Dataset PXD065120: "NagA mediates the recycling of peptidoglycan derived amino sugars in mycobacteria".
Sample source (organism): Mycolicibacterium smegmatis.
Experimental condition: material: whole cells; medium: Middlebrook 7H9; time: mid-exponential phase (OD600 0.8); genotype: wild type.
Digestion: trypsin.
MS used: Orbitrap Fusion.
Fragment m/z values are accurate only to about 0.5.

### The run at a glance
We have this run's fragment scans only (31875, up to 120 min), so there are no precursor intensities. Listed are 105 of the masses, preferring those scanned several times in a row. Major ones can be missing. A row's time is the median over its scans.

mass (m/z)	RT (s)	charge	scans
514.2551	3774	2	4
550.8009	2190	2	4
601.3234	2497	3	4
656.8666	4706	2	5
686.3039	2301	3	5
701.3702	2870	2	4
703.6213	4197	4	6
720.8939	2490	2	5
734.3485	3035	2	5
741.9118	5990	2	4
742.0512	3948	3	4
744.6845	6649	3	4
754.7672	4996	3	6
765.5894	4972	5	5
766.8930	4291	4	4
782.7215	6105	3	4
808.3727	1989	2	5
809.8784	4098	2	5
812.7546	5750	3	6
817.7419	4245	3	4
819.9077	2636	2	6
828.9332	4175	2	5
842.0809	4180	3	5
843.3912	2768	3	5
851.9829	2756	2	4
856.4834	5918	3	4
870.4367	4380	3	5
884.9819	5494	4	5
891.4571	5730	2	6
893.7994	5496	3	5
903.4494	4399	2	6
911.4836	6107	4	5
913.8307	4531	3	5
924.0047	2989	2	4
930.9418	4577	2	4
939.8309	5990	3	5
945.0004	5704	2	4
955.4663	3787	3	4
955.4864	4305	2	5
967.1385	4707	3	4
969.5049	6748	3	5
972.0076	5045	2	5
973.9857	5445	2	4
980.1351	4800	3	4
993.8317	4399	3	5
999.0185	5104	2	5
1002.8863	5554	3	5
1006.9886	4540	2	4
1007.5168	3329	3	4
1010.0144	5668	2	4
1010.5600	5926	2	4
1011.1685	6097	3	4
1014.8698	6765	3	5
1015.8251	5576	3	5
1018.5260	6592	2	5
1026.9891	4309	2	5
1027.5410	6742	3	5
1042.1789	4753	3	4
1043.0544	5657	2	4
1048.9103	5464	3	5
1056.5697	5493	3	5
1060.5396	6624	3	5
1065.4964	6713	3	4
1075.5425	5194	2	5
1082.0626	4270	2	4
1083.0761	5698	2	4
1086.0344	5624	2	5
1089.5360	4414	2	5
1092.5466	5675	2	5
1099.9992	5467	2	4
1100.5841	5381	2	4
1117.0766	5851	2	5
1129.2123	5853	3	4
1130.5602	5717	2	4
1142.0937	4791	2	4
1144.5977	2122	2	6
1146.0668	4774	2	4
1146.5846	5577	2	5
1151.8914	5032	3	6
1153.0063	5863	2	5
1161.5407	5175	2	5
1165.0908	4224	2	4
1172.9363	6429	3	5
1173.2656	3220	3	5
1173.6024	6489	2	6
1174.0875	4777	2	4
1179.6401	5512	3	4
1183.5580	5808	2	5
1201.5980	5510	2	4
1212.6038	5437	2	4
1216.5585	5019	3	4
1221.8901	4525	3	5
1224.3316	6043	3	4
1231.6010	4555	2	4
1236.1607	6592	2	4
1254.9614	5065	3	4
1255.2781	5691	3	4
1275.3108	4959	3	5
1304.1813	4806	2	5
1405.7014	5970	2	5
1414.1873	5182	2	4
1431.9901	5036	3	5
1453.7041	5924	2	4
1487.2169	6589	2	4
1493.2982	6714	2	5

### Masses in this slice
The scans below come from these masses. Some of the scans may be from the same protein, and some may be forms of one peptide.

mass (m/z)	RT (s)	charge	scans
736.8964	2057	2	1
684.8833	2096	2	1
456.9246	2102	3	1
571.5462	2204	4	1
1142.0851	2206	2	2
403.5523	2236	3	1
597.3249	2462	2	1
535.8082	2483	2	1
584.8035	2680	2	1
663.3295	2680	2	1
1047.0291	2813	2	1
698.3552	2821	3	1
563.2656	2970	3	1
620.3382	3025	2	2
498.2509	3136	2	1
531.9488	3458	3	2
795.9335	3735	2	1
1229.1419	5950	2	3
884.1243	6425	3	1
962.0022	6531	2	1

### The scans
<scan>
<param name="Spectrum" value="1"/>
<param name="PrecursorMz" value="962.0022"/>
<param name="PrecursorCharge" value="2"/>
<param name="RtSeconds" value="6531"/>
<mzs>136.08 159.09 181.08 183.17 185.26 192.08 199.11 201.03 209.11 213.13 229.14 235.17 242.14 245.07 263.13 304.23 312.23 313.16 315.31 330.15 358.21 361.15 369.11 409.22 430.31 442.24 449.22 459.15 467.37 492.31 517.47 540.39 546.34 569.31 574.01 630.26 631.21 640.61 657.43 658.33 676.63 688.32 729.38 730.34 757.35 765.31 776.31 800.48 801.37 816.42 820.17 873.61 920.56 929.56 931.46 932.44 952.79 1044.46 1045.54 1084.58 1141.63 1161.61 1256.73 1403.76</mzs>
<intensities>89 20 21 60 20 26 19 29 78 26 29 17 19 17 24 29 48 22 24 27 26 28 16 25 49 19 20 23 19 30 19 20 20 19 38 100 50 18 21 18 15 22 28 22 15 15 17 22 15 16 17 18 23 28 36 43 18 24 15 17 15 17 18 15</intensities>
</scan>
Annotation: y3 +EGR (361.15), y6 +VLD (688.32), y7 +Q (816.42), y8 +L (929.56), y10 +VL (1141.63), y11 +D (1256.73), y12 +F (1403.76), b2 +AH (209.11), y4-NH3 (459.15), a2 (181.08), a5 (492.31)
Candidates:
- AHPDVFDVLLQVLDEGR (90%)
From: Chaperone protein ClpB (clpB, I7G296)

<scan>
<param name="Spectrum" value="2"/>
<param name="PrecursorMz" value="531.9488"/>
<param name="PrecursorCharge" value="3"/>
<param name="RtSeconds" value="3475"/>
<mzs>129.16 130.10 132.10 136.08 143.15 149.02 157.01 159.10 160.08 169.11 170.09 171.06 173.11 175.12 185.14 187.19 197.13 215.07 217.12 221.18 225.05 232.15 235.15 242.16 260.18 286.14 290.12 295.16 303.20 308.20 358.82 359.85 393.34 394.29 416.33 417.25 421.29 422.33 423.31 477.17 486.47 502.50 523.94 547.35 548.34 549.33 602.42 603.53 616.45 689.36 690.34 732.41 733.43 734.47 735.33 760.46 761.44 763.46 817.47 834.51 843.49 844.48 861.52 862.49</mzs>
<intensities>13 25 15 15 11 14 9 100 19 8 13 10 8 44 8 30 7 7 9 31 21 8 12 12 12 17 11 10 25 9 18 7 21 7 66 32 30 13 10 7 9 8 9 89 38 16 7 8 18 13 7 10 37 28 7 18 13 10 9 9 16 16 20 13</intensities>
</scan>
Annotation: y1 +R (175.12), y2 +Q (303.20), y3 +L (416.33), y4 +M (547.35), y5 +W (733.43), y6 +T (834.51), b4 (421.29), b8 (689.36), b9 +A (760.46), b10 +T (861.52), y6-NH3 (817.47), b10-H2O (843.49), a2 (143.15), a4 (393.34), Imm-W (159.10), y4 isotope (548.34), b8 isotope (690.34), b10 isotope (862.49)
Candidates:
- LGIHPGGGATWMLQR (99%)
From: Enoyl-CoA hydratase (MSMEG_4709, A0R1D1)

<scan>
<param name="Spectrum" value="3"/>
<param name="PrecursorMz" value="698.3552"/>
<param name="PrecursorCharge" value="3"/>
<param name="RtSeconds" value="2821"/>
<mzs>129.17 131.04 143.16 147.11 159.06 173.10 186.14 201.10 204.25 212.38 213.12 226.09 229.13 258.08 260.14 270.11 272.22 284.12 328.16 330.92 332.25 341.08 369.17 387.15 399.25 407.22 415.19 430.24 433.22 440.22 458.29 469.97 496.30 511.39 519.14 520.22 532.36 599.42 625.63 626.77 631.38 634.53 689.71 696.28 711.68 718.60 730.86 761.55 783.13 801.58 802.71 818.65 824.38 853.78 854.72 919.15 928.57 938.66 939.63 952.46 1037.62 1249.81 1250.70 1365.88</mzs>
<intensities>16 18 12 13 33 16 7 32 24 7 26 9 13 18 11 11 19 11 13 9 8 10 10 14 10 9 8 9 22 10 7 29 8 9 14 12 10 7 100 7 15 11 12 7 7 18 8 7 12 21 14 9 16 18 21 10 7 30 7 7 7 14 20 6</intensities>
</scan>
Annotation: y1 +K (147.11), y2 +G (204.25), y4 +GA (332.25), y5 +T (433.22), y6 +V (532.36), y7 +V (631.38), y9 +AV (801.58), y10 +H (938.66), y10 2+ (469.97), y11 +V (1037.62), y13 +PD (1249.81), y13 2+ (625.63), y15 2+ +AD (718.60), y16 2+ +E (783.13), y17 2+ +A (818.65), y18 2+ +A (853.78), b2 +SA (159.06), b3 +V (258.08), b4 +E (387.15), b5 +A (458.29), y2-H2O (186.14), y5-H2O (415.19), b4-H2O (369.17), b5-H2O (440.22), a2 (131.04), a5 (430.24), y9 isotope (802.71), y10 isotope (939.63)
Candidates:
- SAVEAAEADPDVHAVVVTGAGK (99%)
From: Enoyl-CoA hydratase (MSMEG_4709, A0R1D1)

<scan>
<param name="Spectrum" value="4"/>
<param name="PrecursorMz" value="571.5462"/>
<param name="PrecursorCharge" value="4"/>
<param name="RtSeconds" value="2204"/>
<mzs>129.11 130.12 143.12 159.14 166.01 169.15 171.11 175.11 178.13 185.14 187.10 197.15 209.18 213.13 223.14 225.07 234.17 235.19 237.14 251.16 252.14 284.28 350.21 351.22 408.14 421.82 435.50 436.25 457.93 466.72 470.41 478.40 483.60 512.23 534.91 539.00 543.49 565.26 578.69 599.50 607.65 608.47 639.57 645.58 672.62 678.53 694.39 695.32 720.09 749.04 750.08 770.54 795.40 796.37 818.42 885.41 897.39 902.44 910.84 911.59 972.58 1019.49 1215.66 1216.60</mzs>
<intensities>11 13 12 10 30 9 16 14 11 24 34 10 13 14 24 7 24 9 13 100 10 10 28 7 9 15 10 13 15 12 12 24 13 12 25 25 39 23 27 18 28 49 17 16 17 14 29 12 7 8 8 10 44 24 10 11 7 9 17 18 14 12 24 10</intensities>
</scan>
Annotation: y1 +R (175.11), y3 +FN (436.25), y4 +E (565.26), y5 +E (694.39), y6 +T (795.40), y7 2+ +H (466.72), y8 +S (1019.49), y10 +PV (1215.66), y10 2+ (608.47), y17 2+ (910.84), b2 +LH (251.16), b3 +V (350.21), b10 2+ (478.40), b11 2+ +I (534.91), y10-H2O 2+ (599.50), a2 (223.14), b3 isotope (351.22), y5 isotope (695.32), y6 isotope (796.37), y10 isotope (1216.60)
Candidates:
- LHVISGGPHGIPVSHTEEFNR (99%)
From: Non-heme bromoperoxidase BPO-A2 (MSMEG_4707, A0R1C9)

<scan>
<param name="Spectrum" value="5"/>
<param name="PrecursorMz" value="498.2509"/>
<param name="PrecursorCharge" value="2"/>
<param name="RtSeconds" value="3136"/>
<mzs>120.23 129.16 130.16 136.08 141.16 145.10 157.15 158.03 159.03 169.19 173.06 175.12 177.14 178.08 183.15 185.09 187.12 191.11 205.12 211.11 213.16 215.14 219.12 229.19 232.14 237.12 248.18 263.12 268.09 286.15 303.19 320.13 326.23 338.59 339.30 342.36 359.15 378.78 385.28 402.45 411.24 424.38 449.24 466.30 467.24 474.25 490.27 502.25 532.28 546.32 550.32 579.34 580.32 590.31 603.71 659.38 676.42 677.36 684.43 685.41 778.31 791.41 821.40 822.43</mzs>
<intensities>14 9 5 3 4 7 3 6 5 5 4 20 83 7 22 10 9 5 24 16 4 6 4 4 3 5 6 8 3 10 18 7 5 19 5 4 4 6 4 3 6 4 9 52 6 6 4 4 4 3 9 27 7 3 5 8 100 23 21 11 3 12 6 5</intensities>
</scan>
Annotation: y1 +R (175.12), y3 +GA (303.19), y4 +Y (466.30), y5 +L (579.34), y6 +P (676.42), y7 +D (791.41), b2 +GF (205.12), b3 +D (320.13), b8 (821.40), y1-H2O (157.15), y2-NH3 (229.19), y3-NH3 (286.15), y4-NH3 (449.24), y6-NH3 (659.38), b2-H2O (187.12), a2 (177.14), a5 (502.25), Imm-F (120.23), Imm-Y (136.08), y4 isotope (467.24), y5 isotope (580.32), y6 isotope (677.36)
Candidates:
- GFDPLYGAR (99%)
From: Chaperone protein ClpB (clpB, I7G296)

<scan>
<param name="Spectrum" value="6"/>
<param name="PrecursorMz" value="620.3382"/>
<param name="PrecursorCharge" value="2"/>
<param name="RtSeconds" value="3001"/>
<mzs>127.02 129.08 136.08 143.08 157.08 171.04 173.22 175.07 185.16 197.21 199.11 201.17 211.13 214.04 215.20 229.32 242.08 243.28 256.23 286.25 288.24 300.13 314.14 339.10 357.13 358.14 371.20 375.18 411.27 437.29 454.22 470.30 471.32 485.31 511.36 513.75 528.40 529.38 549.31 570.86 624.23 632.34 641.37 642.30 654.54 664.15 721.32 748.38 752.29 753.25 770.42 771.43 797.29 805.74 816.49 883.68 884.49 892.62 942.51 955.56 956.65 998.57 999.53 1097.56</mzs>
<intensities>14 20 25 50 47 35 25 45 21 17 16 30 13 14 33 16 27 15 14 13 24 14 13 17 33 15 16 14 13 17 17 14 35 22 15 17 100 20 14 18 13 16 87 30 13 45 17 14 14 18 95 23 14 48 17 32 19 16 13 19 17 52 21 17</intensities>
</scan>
Annotation: y1 +R (175.07), y4 +PQA (471.32), y5 +G (528.40), y6 +L (641.37), y7 +E (770.42), y8 +I (883.68), y9 +D (998.57), y10 +V (1097.56), y10 2+ (549.31), b2 +AA (143.08), b3 +V (242.08), b4 +D (357.13), b5 +I (470.30), y1-H2O (157.08), y4-NH3 (454.22), b4-H2O (339.10), y5 isotope (529.38), y6 isotope (642.30), y7 isotope (771.43), y8 isotope (884.49), y9 isotope (999.53)
Candidates:
- AAVDIELGPQAR (99%)
From: Enoyl-CoA hydratase (MSMEG_4709, A0R1D1)

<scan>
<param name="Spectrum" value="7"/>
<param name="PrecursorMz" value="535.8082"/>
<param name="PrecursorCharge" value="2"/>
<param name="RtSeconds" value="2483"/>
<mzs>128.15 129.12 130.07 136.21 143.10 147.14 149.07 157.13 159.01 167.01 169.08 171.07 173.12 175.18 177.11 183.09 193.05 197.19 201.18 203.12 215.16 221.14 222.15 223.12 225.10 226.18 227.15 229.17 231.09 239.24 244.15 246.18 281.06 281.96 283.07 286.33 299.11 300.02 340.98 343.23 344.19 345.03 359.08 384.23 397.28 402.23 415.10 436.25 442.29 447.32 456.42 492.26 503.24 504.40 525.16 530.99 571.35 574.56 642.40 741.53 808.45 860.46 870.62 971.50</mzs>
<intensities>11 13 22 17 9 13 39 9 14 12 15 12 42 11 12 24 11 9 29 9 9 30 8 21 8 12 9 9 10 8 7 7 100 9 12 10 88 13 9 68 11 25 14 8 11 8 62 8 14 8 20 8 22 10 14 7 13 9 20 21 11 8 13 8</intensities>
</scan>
Annotation: y1 +K (147.14), y2 +V (246.18), y3 +P (343.23), y4 +I (456.42), y5 +D (571.35), y5 2+ (286.33), y6 +A (642.40), y7 +V (741.53), y8 +E (870.62), y8 2+ (436.25), y9 +T (971.50), b2 +VT (201.18), y1-H2O (129.12), y2-NH3 (229.17), b2-H2O (183.09), a2 (173.12)
Candidates:
- VTEVADIPVK (99%)
From: Topoisomerase subunit TopoM (topoM, A0QPN1)

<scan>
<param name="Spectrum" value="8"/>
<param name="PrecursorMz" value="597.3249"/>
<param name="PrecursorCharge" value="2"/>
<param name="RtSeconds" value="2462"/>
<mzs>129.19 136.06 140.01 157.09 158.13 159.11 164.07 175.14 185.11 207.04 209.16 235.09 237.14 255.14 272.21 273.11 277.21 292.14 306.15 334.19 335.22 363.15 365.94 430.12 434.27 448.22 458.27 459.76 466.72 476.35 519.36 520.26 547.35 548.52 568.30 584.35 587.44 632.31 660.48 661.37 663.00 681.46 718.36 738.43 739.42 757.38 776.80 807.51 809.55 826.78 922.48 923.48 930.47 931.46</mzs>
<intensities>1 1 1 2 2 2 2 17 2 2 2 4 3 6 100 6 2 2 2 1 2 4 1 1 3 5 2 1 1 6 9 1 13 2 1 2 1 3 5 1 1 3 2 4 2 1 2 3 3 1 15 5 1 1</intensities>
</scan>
Annotation: y1 +R (175.14), y2 +P (272.21), y6 (718.36), b5 (476.35), b6 +A (547.35), b7 +L (660.48), b8 +F (807.51), b9 +D (922.48), y1-NH3 (158.13), y2-NH3 (255.14), b5-H2O (458.27), a5 (448.22), a6 (519.36), b6 isotope (548.52), b7 isotope (661.37), b9 isotope (923.48)
Candidates:
- IAGPHALFDPR (99%)
From: Enoyl-CoA hydratase (MSMEG_4709, A0R1D1)

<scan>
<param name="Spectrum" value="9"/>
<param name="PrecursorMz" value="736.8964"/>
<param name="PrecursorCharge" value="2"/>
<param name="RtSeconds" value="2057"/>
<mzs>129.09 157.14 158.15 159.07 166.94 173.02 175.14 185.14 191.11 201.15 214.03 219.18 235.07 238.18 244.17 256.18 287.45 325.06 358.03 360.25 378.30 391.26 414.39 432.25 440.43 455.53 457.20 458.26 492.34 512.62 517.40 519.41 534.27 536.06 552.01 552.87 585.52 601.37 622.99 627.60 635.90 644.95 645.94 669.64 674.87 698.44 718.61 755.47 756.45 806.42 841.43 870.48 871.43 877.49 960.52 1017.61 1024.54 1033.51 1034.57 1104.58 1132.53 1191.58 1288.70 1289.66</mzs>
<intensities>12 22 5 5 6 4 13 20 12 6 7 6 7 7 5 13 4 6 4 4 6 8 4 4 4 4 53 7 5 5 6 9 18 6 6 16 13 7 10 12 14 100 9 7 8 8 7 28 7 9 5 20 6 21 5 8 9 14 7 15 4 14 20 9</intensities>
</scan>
Annotation: y1 +R (175.14), y3 +GQ (360.25), y4 +P (457.20), y6 +LK (698.44), y7 +G (755.47), y7 2+ (378.30), y8 +D (870.48), y9 +Y (1033.51), y9 2+ (517.40), y10 +A (1104.58), y10 2+ (552.87), y11 +S (1191.58), y12 +P (1288.70), y12 2+ (644.95), b2 +AI (185.14), y12-H2O 2+ (635.90), a2 or y1-H2O (157.14), y4 isotope (458.26), y7 isotope (756.45), y9 isotope (1034.57), y12 isotope (1289.66)
Candidates:
- AIPSAYDGLKPGQR (99%)
From: Topoisomerase subunit TopoM (topoM, A0QPN1)

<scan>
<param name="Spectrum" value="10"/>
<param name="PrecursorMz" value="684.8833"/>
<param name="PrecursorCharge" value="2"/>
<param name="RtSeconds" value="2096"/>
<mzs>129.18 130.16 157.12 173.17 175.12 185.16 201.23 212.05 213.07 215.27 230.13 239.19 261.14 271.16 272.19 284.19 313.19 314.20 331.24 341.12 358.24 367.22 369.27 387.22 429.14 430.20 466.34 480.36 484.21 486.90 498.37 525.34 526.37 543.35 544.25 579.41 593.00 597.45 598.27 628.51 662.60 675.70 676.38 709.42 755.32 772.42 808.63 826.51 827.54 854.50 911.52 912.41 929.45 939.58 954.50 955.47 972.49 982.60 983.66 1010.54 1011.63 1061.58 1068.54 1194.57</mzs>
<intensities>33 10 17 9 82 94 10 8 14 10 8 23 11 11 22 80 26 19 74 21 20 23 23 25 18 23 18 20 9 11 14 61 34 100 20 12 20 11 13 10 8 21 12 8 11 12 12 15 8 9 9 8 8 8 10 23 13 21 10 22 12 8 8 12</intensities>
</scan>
Annotation: y1 +R (175.12), y2 +R (331.24), y4 +PD (543.35), y6 +ND (772.42), y8 +TV (972.49), y8 2+ (486.90), y10 2+ +VI (593.00), y11 2+ +A (628.51), b2 +IA (185.16), b3 +V (284.19), b5 +IT (498.37), b6 +V (597.45), b8 +ND (826.51), b11 +PDR (1194.57), y2-H2O (313.19), y4-H2O (525.34), y6-NH3 (755.32), y8-H2O (954.50), y8-NH3 (955.47), y9-NH3 (1068.54), b5-H2O (480.36), b6-H2O (579.41), a4 (369.27), a10 (1010.54), a2 or y1-H2O (157.12), y4 isotope (544.25), b8 isotope (827.54)
Candidates:
- IAVITVNDPDRR (99%)
From: Enoyl-CoA hydratase (MSMEG_4709, A0R1D1)

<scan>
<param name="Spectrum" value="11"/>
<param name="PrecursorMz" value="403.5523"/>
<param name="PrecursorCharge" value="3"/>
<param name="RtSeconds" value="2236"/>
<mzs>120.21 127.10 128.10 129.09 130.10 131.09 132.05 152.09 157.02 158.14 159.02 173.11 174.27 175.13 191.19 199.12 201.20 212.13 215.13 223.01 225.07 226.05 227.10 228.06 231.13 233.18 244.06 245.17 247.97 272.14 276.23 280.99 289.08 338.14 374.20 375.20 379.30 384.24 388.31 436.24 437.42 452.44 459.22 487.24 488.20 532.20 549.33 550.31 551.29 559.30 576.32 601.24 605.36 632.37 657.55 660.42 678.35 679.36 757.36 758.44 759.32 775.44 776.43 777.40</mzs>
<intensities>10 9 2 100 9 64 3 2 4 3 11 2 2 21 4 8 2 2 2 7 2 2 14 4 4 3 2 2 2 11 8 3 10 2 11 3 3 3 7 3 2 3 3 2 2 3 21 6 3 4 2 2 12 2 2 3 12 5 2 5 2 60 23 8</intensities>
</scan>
Annotation: y1 +R (175.13), y2 +N (289.08), y4 +FI (549.33), y5 +E (678.35), y6 +P (775.44), y6 2+ (388.31), b2 +SA (159.02), y2-NH3 (272.14), y3-H2O (384.24), a2 (131.09), Imm-F (120.21), y4 isotope (550.31), y5 isotope (679.36), y6 isotope (776.43)
Candidates:
- SAFKPEFINR (99%)
From: Chaperone protein ClpB (clpB, I7G296)

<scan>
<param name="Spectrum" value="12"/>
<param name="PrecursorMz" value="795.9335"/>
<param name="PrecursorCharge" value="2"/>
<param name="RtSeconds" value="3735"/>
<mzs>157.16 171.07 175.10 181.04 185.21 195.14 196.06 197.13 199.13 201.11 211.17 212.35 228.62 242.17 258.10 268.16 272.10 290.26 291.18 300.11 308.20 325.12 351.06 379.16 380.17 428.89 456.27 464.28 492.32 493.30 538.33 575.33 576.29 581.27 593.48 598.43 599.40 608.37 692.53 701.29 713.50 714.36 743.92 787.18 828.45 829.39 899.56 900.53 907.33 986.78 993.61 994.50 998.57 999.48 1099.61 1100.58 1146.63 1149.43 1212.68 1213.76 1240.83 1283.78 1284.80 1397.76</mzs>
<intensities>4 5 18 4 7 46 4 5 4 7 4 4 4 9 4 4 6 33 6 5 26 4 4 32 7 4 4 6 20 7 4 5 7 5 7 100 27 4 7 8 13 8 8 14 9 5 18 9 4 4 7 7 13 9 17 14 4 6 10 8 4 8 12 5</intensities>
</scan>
Annotation: y1 +R (175.10), y6 (598.43), y7 +D (713.50), y8 +D (828.45), y9 +A (899.56), y10 +V (998.57), y11 +T (1099.61), y12 +L (1212.68), y13 +A (1283.78), b2 +HG (195.14), b3 +L (308.20), b4 +A (379.16), b5 +L (492.32), b7 +TV (692.53), b10 +ADD (993.61), y1-H2O (157.16), y3-NH3 (300.11), b3-H2O (290.26), b6-H2O (575.33), a5 (464.28), prec-H2O 2+ (787.18), b4 isotope (380.17), b5 isotope (493.30), y6 isotope (599.40), y8 isotope (829.39), y9 isotope (900.53), y10 isotope (999.48), y11 isotope (1100.58), y12 isotope (1213.76)
Candidates:
- HGLALTVADDPLAAAR (99%)
From: Enoyl-CoA hydratase (MSMEG_4709, A0R1D1)

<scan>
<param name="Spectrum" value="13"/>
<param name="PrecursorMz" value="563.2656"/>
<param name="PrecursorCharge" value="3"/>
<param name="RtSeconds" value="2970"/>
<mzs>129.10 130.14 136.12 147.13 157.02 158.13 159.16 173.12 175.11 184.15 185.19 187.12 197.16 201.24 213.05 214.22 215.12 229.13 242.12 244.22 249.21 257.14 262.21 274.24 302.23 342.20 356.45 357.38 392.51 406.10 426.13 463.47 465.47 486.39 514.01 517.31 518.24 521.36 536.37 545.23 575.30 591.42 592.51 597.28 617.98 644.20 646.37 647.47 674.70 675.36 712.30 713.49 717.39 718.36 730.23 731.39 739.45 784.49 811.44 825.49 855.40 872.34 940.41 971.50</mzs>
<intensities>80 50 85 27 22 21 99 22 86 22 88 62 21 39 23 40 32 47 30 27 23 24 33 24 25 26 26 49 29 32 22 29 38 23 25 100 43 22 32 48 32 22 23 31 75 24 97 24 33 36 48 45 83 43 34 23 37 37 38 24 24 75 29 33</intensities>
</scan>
Annotation: y1 +R (175.11), y2 +V (274.24), y4 +GW (517.31), y5 +E (646.37), y6 +A (717.39), y12 2+ (730.23), b2 +NN (229.13), b7 (872.34), b8 +V (971.50), b8 2+ (486.39), y2-NH3 (257.14), b7-NH3 (855.40), Imm-Y (136.12), Imm-W (159.16), y4 isotope (518.24), y5 isotope (647.47), y6 isotope (718.36)
Candidates:
- NNVHEYDVAEGWVR (99%)
From: Glutathione peroxidase (MSMEI_3644, I7G3H5)

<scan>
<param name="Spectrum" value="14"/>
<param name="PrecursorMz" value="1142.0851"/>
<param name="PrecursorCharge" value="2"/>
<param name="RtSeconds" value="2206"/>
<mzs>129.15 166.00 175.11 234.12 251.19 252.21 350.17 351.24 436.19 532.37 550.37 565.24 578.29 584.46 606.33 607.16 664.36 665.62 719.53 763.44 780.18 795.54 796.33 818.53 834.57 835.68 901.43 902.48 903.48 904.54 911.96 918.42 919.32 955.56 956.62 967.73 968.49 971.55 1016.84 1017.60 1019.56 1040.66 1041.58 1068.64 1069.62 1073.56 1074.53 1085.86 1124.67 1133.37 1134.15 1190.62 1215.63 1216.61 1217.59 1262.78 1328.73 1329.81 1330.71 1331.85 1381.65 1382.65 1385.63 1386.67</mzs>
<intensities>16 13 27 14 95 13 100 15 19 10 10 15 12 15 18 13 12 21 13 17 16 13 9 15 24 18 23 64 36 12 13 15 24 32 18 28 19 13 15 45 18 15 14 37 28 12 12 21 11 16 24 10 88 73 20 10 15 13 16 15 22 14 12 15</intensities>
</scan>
Same neutral mass as scan 4, at another charge and at about the same time. The peaks in common include scan 4's b2, b3, y1, y3, y4, y8 and y10.
Annotation: y1 +R (175.11), y3 +FN (436.19), y4 +E (565.24), y8 (1019.56), y10 +PV (1215.63), y11 +I (1328.73), y12 +G (1385.63), y18 2+ (967.73), y20 2+ +HV (1085.86), b2 +LH (251.19), b3 +V (350.17), b5 +IS (550.37), b7 +GG (664.36), b10 +PHG (955.56), b11 +I (1068.64), b5-H2O (532.37), a11 (1040.66), y6 or b16 2+ (795.54), prec-H2O 2+ (1133.37), b3 isotope (351.24), b10 isotope (956.62), b11 isotope (1069.62), y10 isotope (1216.61), y11 isotope (1329.81)
Candidates:
- LHVISGGPHGIPVSHTEEFNR (99%)
From: Non-heme bromoperoxidase BPO-A2 (MSMEG_4707, A0R1C9)

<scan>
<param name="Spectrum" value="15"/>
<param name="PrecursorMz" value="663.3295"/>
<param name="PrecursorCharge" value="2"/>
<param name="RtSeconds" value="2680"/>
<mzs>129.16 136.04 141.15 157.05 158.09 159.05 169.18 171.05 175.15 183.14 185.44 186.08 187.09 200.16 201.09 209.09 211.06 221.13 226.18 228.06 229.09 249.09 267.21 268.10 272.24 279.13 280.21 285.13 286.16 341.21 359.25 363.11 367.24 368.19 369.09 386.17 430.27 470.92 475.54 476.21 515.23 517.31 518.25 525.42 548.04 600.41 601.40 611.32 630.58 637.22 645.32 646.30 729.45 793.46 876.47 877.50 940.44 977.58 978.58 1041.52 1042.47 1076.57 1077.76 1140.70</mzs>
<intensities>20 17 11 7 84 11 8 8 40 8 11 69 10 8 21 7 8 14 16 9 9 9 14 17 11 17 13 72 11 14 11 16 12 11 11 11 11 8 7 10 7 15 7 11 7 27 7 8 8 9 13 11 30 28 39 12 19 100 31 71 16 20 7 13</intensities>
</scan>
Annotation: y1 +R (175.15), y3 +AL (359.25), y4 +A (430.27), y5 +S (517.31), y7 +EM[Oxidation] (793.46), y8 +F (940.44), y8 2+ (470.92), y9 +T (1041.52), y10 +V (1140.70), b2 +NA (186.08), b3 +V (285.13), b4 +T (386.17), y1-H2O (157.05), y3-H2O (341.21), b3-H2O (267.21), b3-NH3 (268.10), b4-NH3 (369.09), b5-H2O (515.23), b6-NH3 (645.32), a2 (158.09), y5 isotope (518.25), y9 isotope (1042.47)
Candidates:
- NAVTFEM[Oxidation]SAALR (99%)
From: Enoyl-CoA hydratase (MSMEG_4709, A0R1D1)

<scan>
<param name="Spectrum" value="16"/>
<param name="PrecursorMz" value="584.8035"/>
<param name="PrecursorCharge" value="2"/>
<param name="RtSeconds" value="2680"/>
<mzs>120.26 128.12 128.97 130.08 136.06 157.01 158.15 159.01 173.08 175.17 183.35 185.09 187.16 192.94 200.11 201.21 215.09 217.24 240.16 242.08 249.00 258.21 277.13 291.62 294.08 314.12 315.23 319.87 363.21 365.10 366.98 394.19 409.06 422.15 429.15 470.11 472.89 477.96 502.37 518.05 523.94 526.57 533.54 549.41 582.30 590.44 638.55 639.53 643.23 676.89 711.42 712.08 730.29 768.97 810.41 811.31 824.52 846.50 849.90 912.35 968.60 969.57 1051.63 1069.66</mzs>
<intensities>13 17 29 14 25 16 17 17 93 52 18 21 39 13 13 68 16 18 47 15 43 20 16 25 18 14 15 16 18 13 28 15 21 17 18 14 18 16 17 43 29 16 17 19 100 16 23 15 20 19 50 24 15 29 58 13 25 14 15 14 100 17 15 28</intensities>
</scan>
Annotation: y1 +R (175.17), y4 +PYF (582.30), y5 +E (711.42), y6 +V (810.41), y8 +GT (968.60), y9 +T (1069.66), b2 +VT (201.21), b3 +G (258.21), y1-NH3 (158.15), b3-H2O (240.16), a2 (173.08), Imm-F (120.26), Imm-Y (136.06), y6 isotope (811.31), y8 isotope (969.57)
Candidates:
- VTGTVEPYFR (99%)
From: Glutathione peroxidase (MSMEI_3644, I7G3H5)

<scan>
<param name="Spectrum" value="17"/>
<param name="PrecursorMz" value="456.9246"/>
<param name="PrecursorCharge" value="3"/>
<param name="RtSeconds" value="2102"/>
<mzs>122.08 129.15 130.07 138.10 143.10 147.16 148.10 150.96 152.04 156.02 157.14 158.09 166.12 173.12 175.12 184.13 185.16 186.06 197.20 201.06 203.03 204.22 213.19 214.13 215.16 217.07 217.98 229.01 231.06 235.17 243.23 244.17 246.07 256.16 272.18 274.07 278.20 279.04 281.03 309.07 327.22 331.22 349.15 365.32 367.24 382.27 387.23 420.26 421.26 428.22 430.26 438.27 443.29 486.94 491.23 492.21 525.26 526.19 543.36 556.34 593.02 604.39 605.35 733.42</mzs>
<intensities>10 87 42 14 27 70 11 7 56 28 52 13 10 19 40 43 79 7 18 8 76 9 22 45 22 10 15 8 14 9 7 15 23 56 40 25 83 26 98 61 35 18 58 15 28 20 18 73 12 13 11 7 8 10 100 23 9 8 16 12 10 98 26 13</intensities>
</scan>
The same neutral mass as scan 10, in a different charge state and at about the same time. The peaks in common include that scan's b2, y1, y2, y8 2+ and y10 2+.
Annotation: y1 +R (175.12), y2 +R (331.22), y4 2+ +PD (272.18), y8 2+ (486.94), y10 2+ +VI (593.02), b2 +IA (185.16), y4-H2O (525.26), a3 (256.16), a2 or y1-H2O (157.14), y4 or y9 2+ (543.36)
Candidates:
- IAVITVNDPDRR (90%)
From: Enoyl-CoA hydratase (MSMEG_4709, A0R1D1)

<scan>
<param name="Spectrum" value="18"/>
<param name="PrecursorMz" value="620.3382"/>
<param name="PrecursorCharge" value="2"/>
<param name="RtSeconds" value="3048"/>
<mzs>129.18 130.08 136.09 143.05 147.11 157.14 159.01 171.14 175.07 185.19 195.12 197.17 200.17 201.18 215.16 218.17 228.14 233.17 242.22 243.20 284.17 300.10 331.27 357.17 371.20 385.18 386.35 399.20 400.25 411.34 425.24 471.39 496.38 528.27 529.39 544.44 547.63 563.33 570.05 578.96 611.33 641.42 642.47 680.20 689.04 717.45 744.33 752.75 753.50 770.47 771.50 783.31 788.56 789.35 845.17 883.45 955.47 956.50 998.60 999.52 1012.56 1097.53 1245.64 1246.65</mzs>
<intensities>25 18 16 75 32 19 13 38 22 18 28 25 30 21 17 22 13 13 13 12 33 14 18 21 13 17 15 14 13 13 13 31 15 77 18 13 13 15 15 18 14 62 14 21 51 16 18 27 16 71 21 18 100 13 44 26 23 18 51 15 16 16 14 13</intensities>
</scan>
Same precursor as scan 6. Shared peaks include that scan's y1, y4, y5, y6, y7, y8, y9 and y10.
Annotation: y1 +R (175.07), y4 +PQA (471.39), y5 +G (528.27), y6 +L (641.42), y7 +E (770.47), y8 +I (883.45), y9 +D (998.60), y10 +V (1097.53), b2 +AA (143.05), b3 +V (242.22), b4 +D (357.17), y1-H2O (157.14), y2-H2O (228.14), prec-H2O 2+ (611.33), y5 isotope (529.39), y6 isotope (642.47), y7 isotope (771.50), y9 isotope (999.52)
Candidates:
- AAVDIELGPQAR (99%)
From: Enoyl-CoA hydratase (MSMEG_4709, A0R1D1)

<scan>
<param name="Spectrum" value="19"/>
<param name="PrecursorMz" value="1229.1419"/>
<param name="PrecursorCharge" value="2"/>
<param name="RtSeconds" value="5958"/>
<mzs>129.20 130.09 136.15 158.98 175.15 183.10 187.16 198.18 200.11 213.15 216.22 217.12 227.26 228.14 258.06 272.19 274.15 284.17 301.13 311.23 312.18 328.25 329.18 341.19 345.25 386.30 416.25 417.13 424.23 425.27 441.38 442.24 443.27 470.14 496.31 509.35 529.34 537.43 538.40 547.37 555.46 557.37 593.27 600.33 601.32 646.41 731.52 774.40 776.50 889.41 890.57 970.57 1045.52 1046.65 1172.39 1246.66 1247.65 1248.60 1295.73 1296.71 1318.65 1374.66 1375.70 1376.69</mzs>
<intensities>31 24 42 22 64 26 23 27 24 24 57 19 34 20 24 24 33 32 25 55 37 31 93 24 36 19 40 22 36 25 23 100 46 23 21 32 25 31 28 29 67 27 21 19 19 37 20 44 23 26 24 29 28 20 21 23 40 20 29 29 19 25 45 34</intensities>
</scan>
Annotation: y1 +R (175.15), y2 +V (274.15), y3 +A (345.25), y4 +A (416.25), y5 +M (547.37), y6 +V (646.41), y7 +Q (774.40), y8 +D (889.41), y12 (1246.66), y14 +GA (1374.66), y23 2+ (1172.39), b2 +NT (216.22), b3 +I (329.18), b4 +L (442.24), b5 +I (555.46), b9 (970.57), y3-NH3 (328.25), y5-H2O (529.34), b2-H2O (198.18), b3-H2O (311.23), b4-H2O (424.23), b5-H2O (537.43), a3 (301.13)
Candidates:
- NTILILTSNLGAGGNEDQVMAAVR (99%)
From: Chaperone protein ClpB (clpB, I7G296)

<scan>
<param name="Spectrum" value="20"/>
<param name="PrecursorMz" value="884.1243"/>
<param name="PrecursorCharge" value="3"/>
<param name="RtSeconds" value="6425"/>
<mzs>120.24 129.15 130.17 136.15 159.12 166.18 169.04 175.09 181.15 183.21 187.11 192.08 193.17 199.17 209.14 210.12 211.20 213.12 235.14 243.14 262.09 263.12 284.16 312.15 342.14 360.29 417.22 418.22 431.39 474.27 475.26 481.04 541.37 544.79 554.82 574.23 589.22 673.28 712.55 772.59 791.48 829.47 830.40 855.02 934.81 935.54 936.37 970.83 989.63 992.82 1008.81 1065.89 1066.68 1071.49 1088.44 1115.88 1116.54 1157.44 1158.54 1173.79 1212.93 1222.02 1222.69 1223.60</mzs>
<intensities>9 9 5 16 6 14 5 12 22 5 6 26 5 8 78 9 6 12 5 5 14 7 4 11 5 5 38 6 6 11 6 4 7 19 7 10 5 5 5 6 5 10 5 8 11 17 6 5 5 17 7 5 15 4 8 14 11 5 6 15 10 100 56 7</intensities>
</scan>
Annotation: y1 +R (175.09), y3 +QG (360.29), y4 +G (417.22), y10 (1088.44), y10 2+ (544.79), y14 2+ (772.59), y17 2+ +VLL (934.81), y18 2+ +D (992.82), y20 2+ +VF (1115.88), y22 2+ +PD (1222.02), b2 +AH (209.14), y3-H2O (342.14), y10-NH3 (1071.49), a2 (181.15), Imm-F (120.24), y4 isotope (418.22)
Candidates:
- AHPDVFDVLLQVLDEGRLTDGQGR (90%)
From: Chaperone protein ClpB (clpB, I7G296)

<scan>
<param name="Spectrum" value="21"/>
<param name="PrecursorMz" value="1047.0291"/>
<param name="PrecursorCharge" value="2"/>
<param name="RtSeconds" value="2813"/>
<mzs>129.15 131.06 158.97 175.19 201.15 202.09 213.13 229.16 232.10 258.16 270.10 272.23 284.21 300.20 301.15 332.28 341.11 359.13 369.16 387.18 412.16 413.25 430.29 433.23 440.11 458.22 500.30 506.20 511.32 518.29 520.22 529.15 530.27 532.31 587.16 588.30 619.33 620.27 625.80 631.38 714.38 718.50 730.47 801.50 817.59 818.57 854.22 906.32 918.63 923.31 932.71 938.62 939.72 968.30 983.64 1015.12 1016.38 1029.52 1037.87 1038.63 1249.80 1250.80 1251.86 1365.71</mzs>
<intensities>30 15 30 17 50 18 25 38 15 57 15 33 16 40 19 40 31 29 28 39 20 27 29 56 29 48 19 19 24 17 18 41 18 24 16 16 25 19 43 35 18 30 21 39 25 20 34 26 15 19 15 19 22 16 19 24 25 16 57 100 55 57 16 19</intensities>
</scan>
The same neutral mass as scan 3, at another charge and at about the same time. Recurring here: that scan's y6, y7, y9, y10, y13, y13 2+, y15 2+ and y18 2+.
Annotation: y4 (332.28), y5 +T (433.23), y6 +V (532.31), y7 +V (631.38), y8 +V (730.47), y9 +A (801.50), y10 +H (938.62), y13 +PDV (1249.80), y13 2+ (625.80), y15 2+ +AD (718.50), y18 2+ +AAE (854.22), y19 2+ +E (918.63), b2 +SA (158.97), b3 +V (258.16), b4 +E (387.18), b5 +A (458.22), b6 +A (529.15), b4-H2O (369.16), b6-H2O (511.32), a2 (131.06), a4 (359.13), a5 (430.29), prec-H2O 2+ (1037.87), b6 isotope (530.27)
Candidates:
- SAVEAAEADPDVHAVVVTGAGK (99%)
From: Enoyl-CoA hydratase (MSMEG_4709, A0R1D1)

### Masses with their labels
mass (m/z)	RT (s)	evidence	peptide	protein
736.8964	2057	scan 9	AIPSAYDGLKPGQR	topoM
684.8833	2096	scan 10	IAVITVNDPDRR	Enoyl-CoA hydratase (A0R1D1)
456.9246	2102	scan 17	IAVITVNDPDRR	Enoyl-CoA hydratase (A0R1D1)
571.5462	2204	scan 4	LHVISGGPHGIPVSHTEEFNR	Non-heme bromoperoxidase BPO-A2 (A0R1C9)
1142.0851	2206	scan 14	LHVISGGPHGIPVSHTEEFNR	Non-heme bromoperoxidase BPO-A2 (A0R1C9)
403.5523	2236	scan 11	SAFKPEFINR	clpB
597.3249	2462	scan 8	IAGPHALFDPR	Enoyl-CoA hydratase (A0R1D1)
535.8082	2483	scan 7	VTEVADIPVK	topoM
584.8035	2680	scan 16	VTGTVEPYFR	Glutathione peroxidase (I7G3H5)
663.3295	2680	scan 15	NAVTFEM[Oxidation]SAALR	Enoyl-CoA hydratase (A0R1D1)
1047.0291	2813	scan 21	SAVEAAEADPDVHAVVVTGAGK	Enoyl-CoA hydratase (A0R1D1)
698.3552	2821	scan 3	SAVEAAEADPDVHAVVVTGAGK	Enoyl-CoA hydratase (A0R1D1)
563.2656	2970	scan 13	NNVHEYDVAEGWVR	Glutathione peroxidase (I7G3H5)
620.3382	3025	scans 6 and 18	AAVDIELGPQAR	Enoyl-CoA hydratase (A0R1D1)
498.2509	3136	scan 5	GFDPLYGAR	clpB
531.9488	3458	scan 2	LGIHPGGGATWMLQR	Enoyl-CoA hydratase (A0R1D1)
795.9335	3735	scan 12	HGLALTVADDPLAAAR	Enoyl-CoA hydratase (A0R1D1)
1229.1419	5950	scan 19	NTILILTSNLGAGGNEDQVMAAVR	clpB
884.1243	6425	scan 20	AHPDVFDVLLQVLDEGRLTDGQGR	clpB
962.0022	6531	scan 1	AHPDVFDVLLQVLDEGR	clpB

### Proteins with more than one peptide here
- Scans 1, 5, 11, 19 and 20: 5 peptides of Chaperone protein ClpB (clpB, I7G296). These scans cover residues 684-707, 713-746 and 797-805 of its 848 residues.
- Scans 2, 3, 6, 8, 10, 12, 15, 17, 18 and 21: 7 peptides of Enoyl-CoA hydratase (MSMEG_4709, A0R1D1). These scans cover residues 13-58, 117-127, 131-145, 170-185 and 222-233 of its 249 residues.
- Scans 7 and 9: 2 peptides of Topoisomerase subunit TopoM (topoM, A0QPN1). These scans cover residues 40-53 and 645-654 of its 713 residues.
- Scans 13 and 16: 2 peptides of Glutathione peroxidase (MSMEI_3644, I7G3H5). These scans cover residues 42-55 and 73-82 of its 85 residues.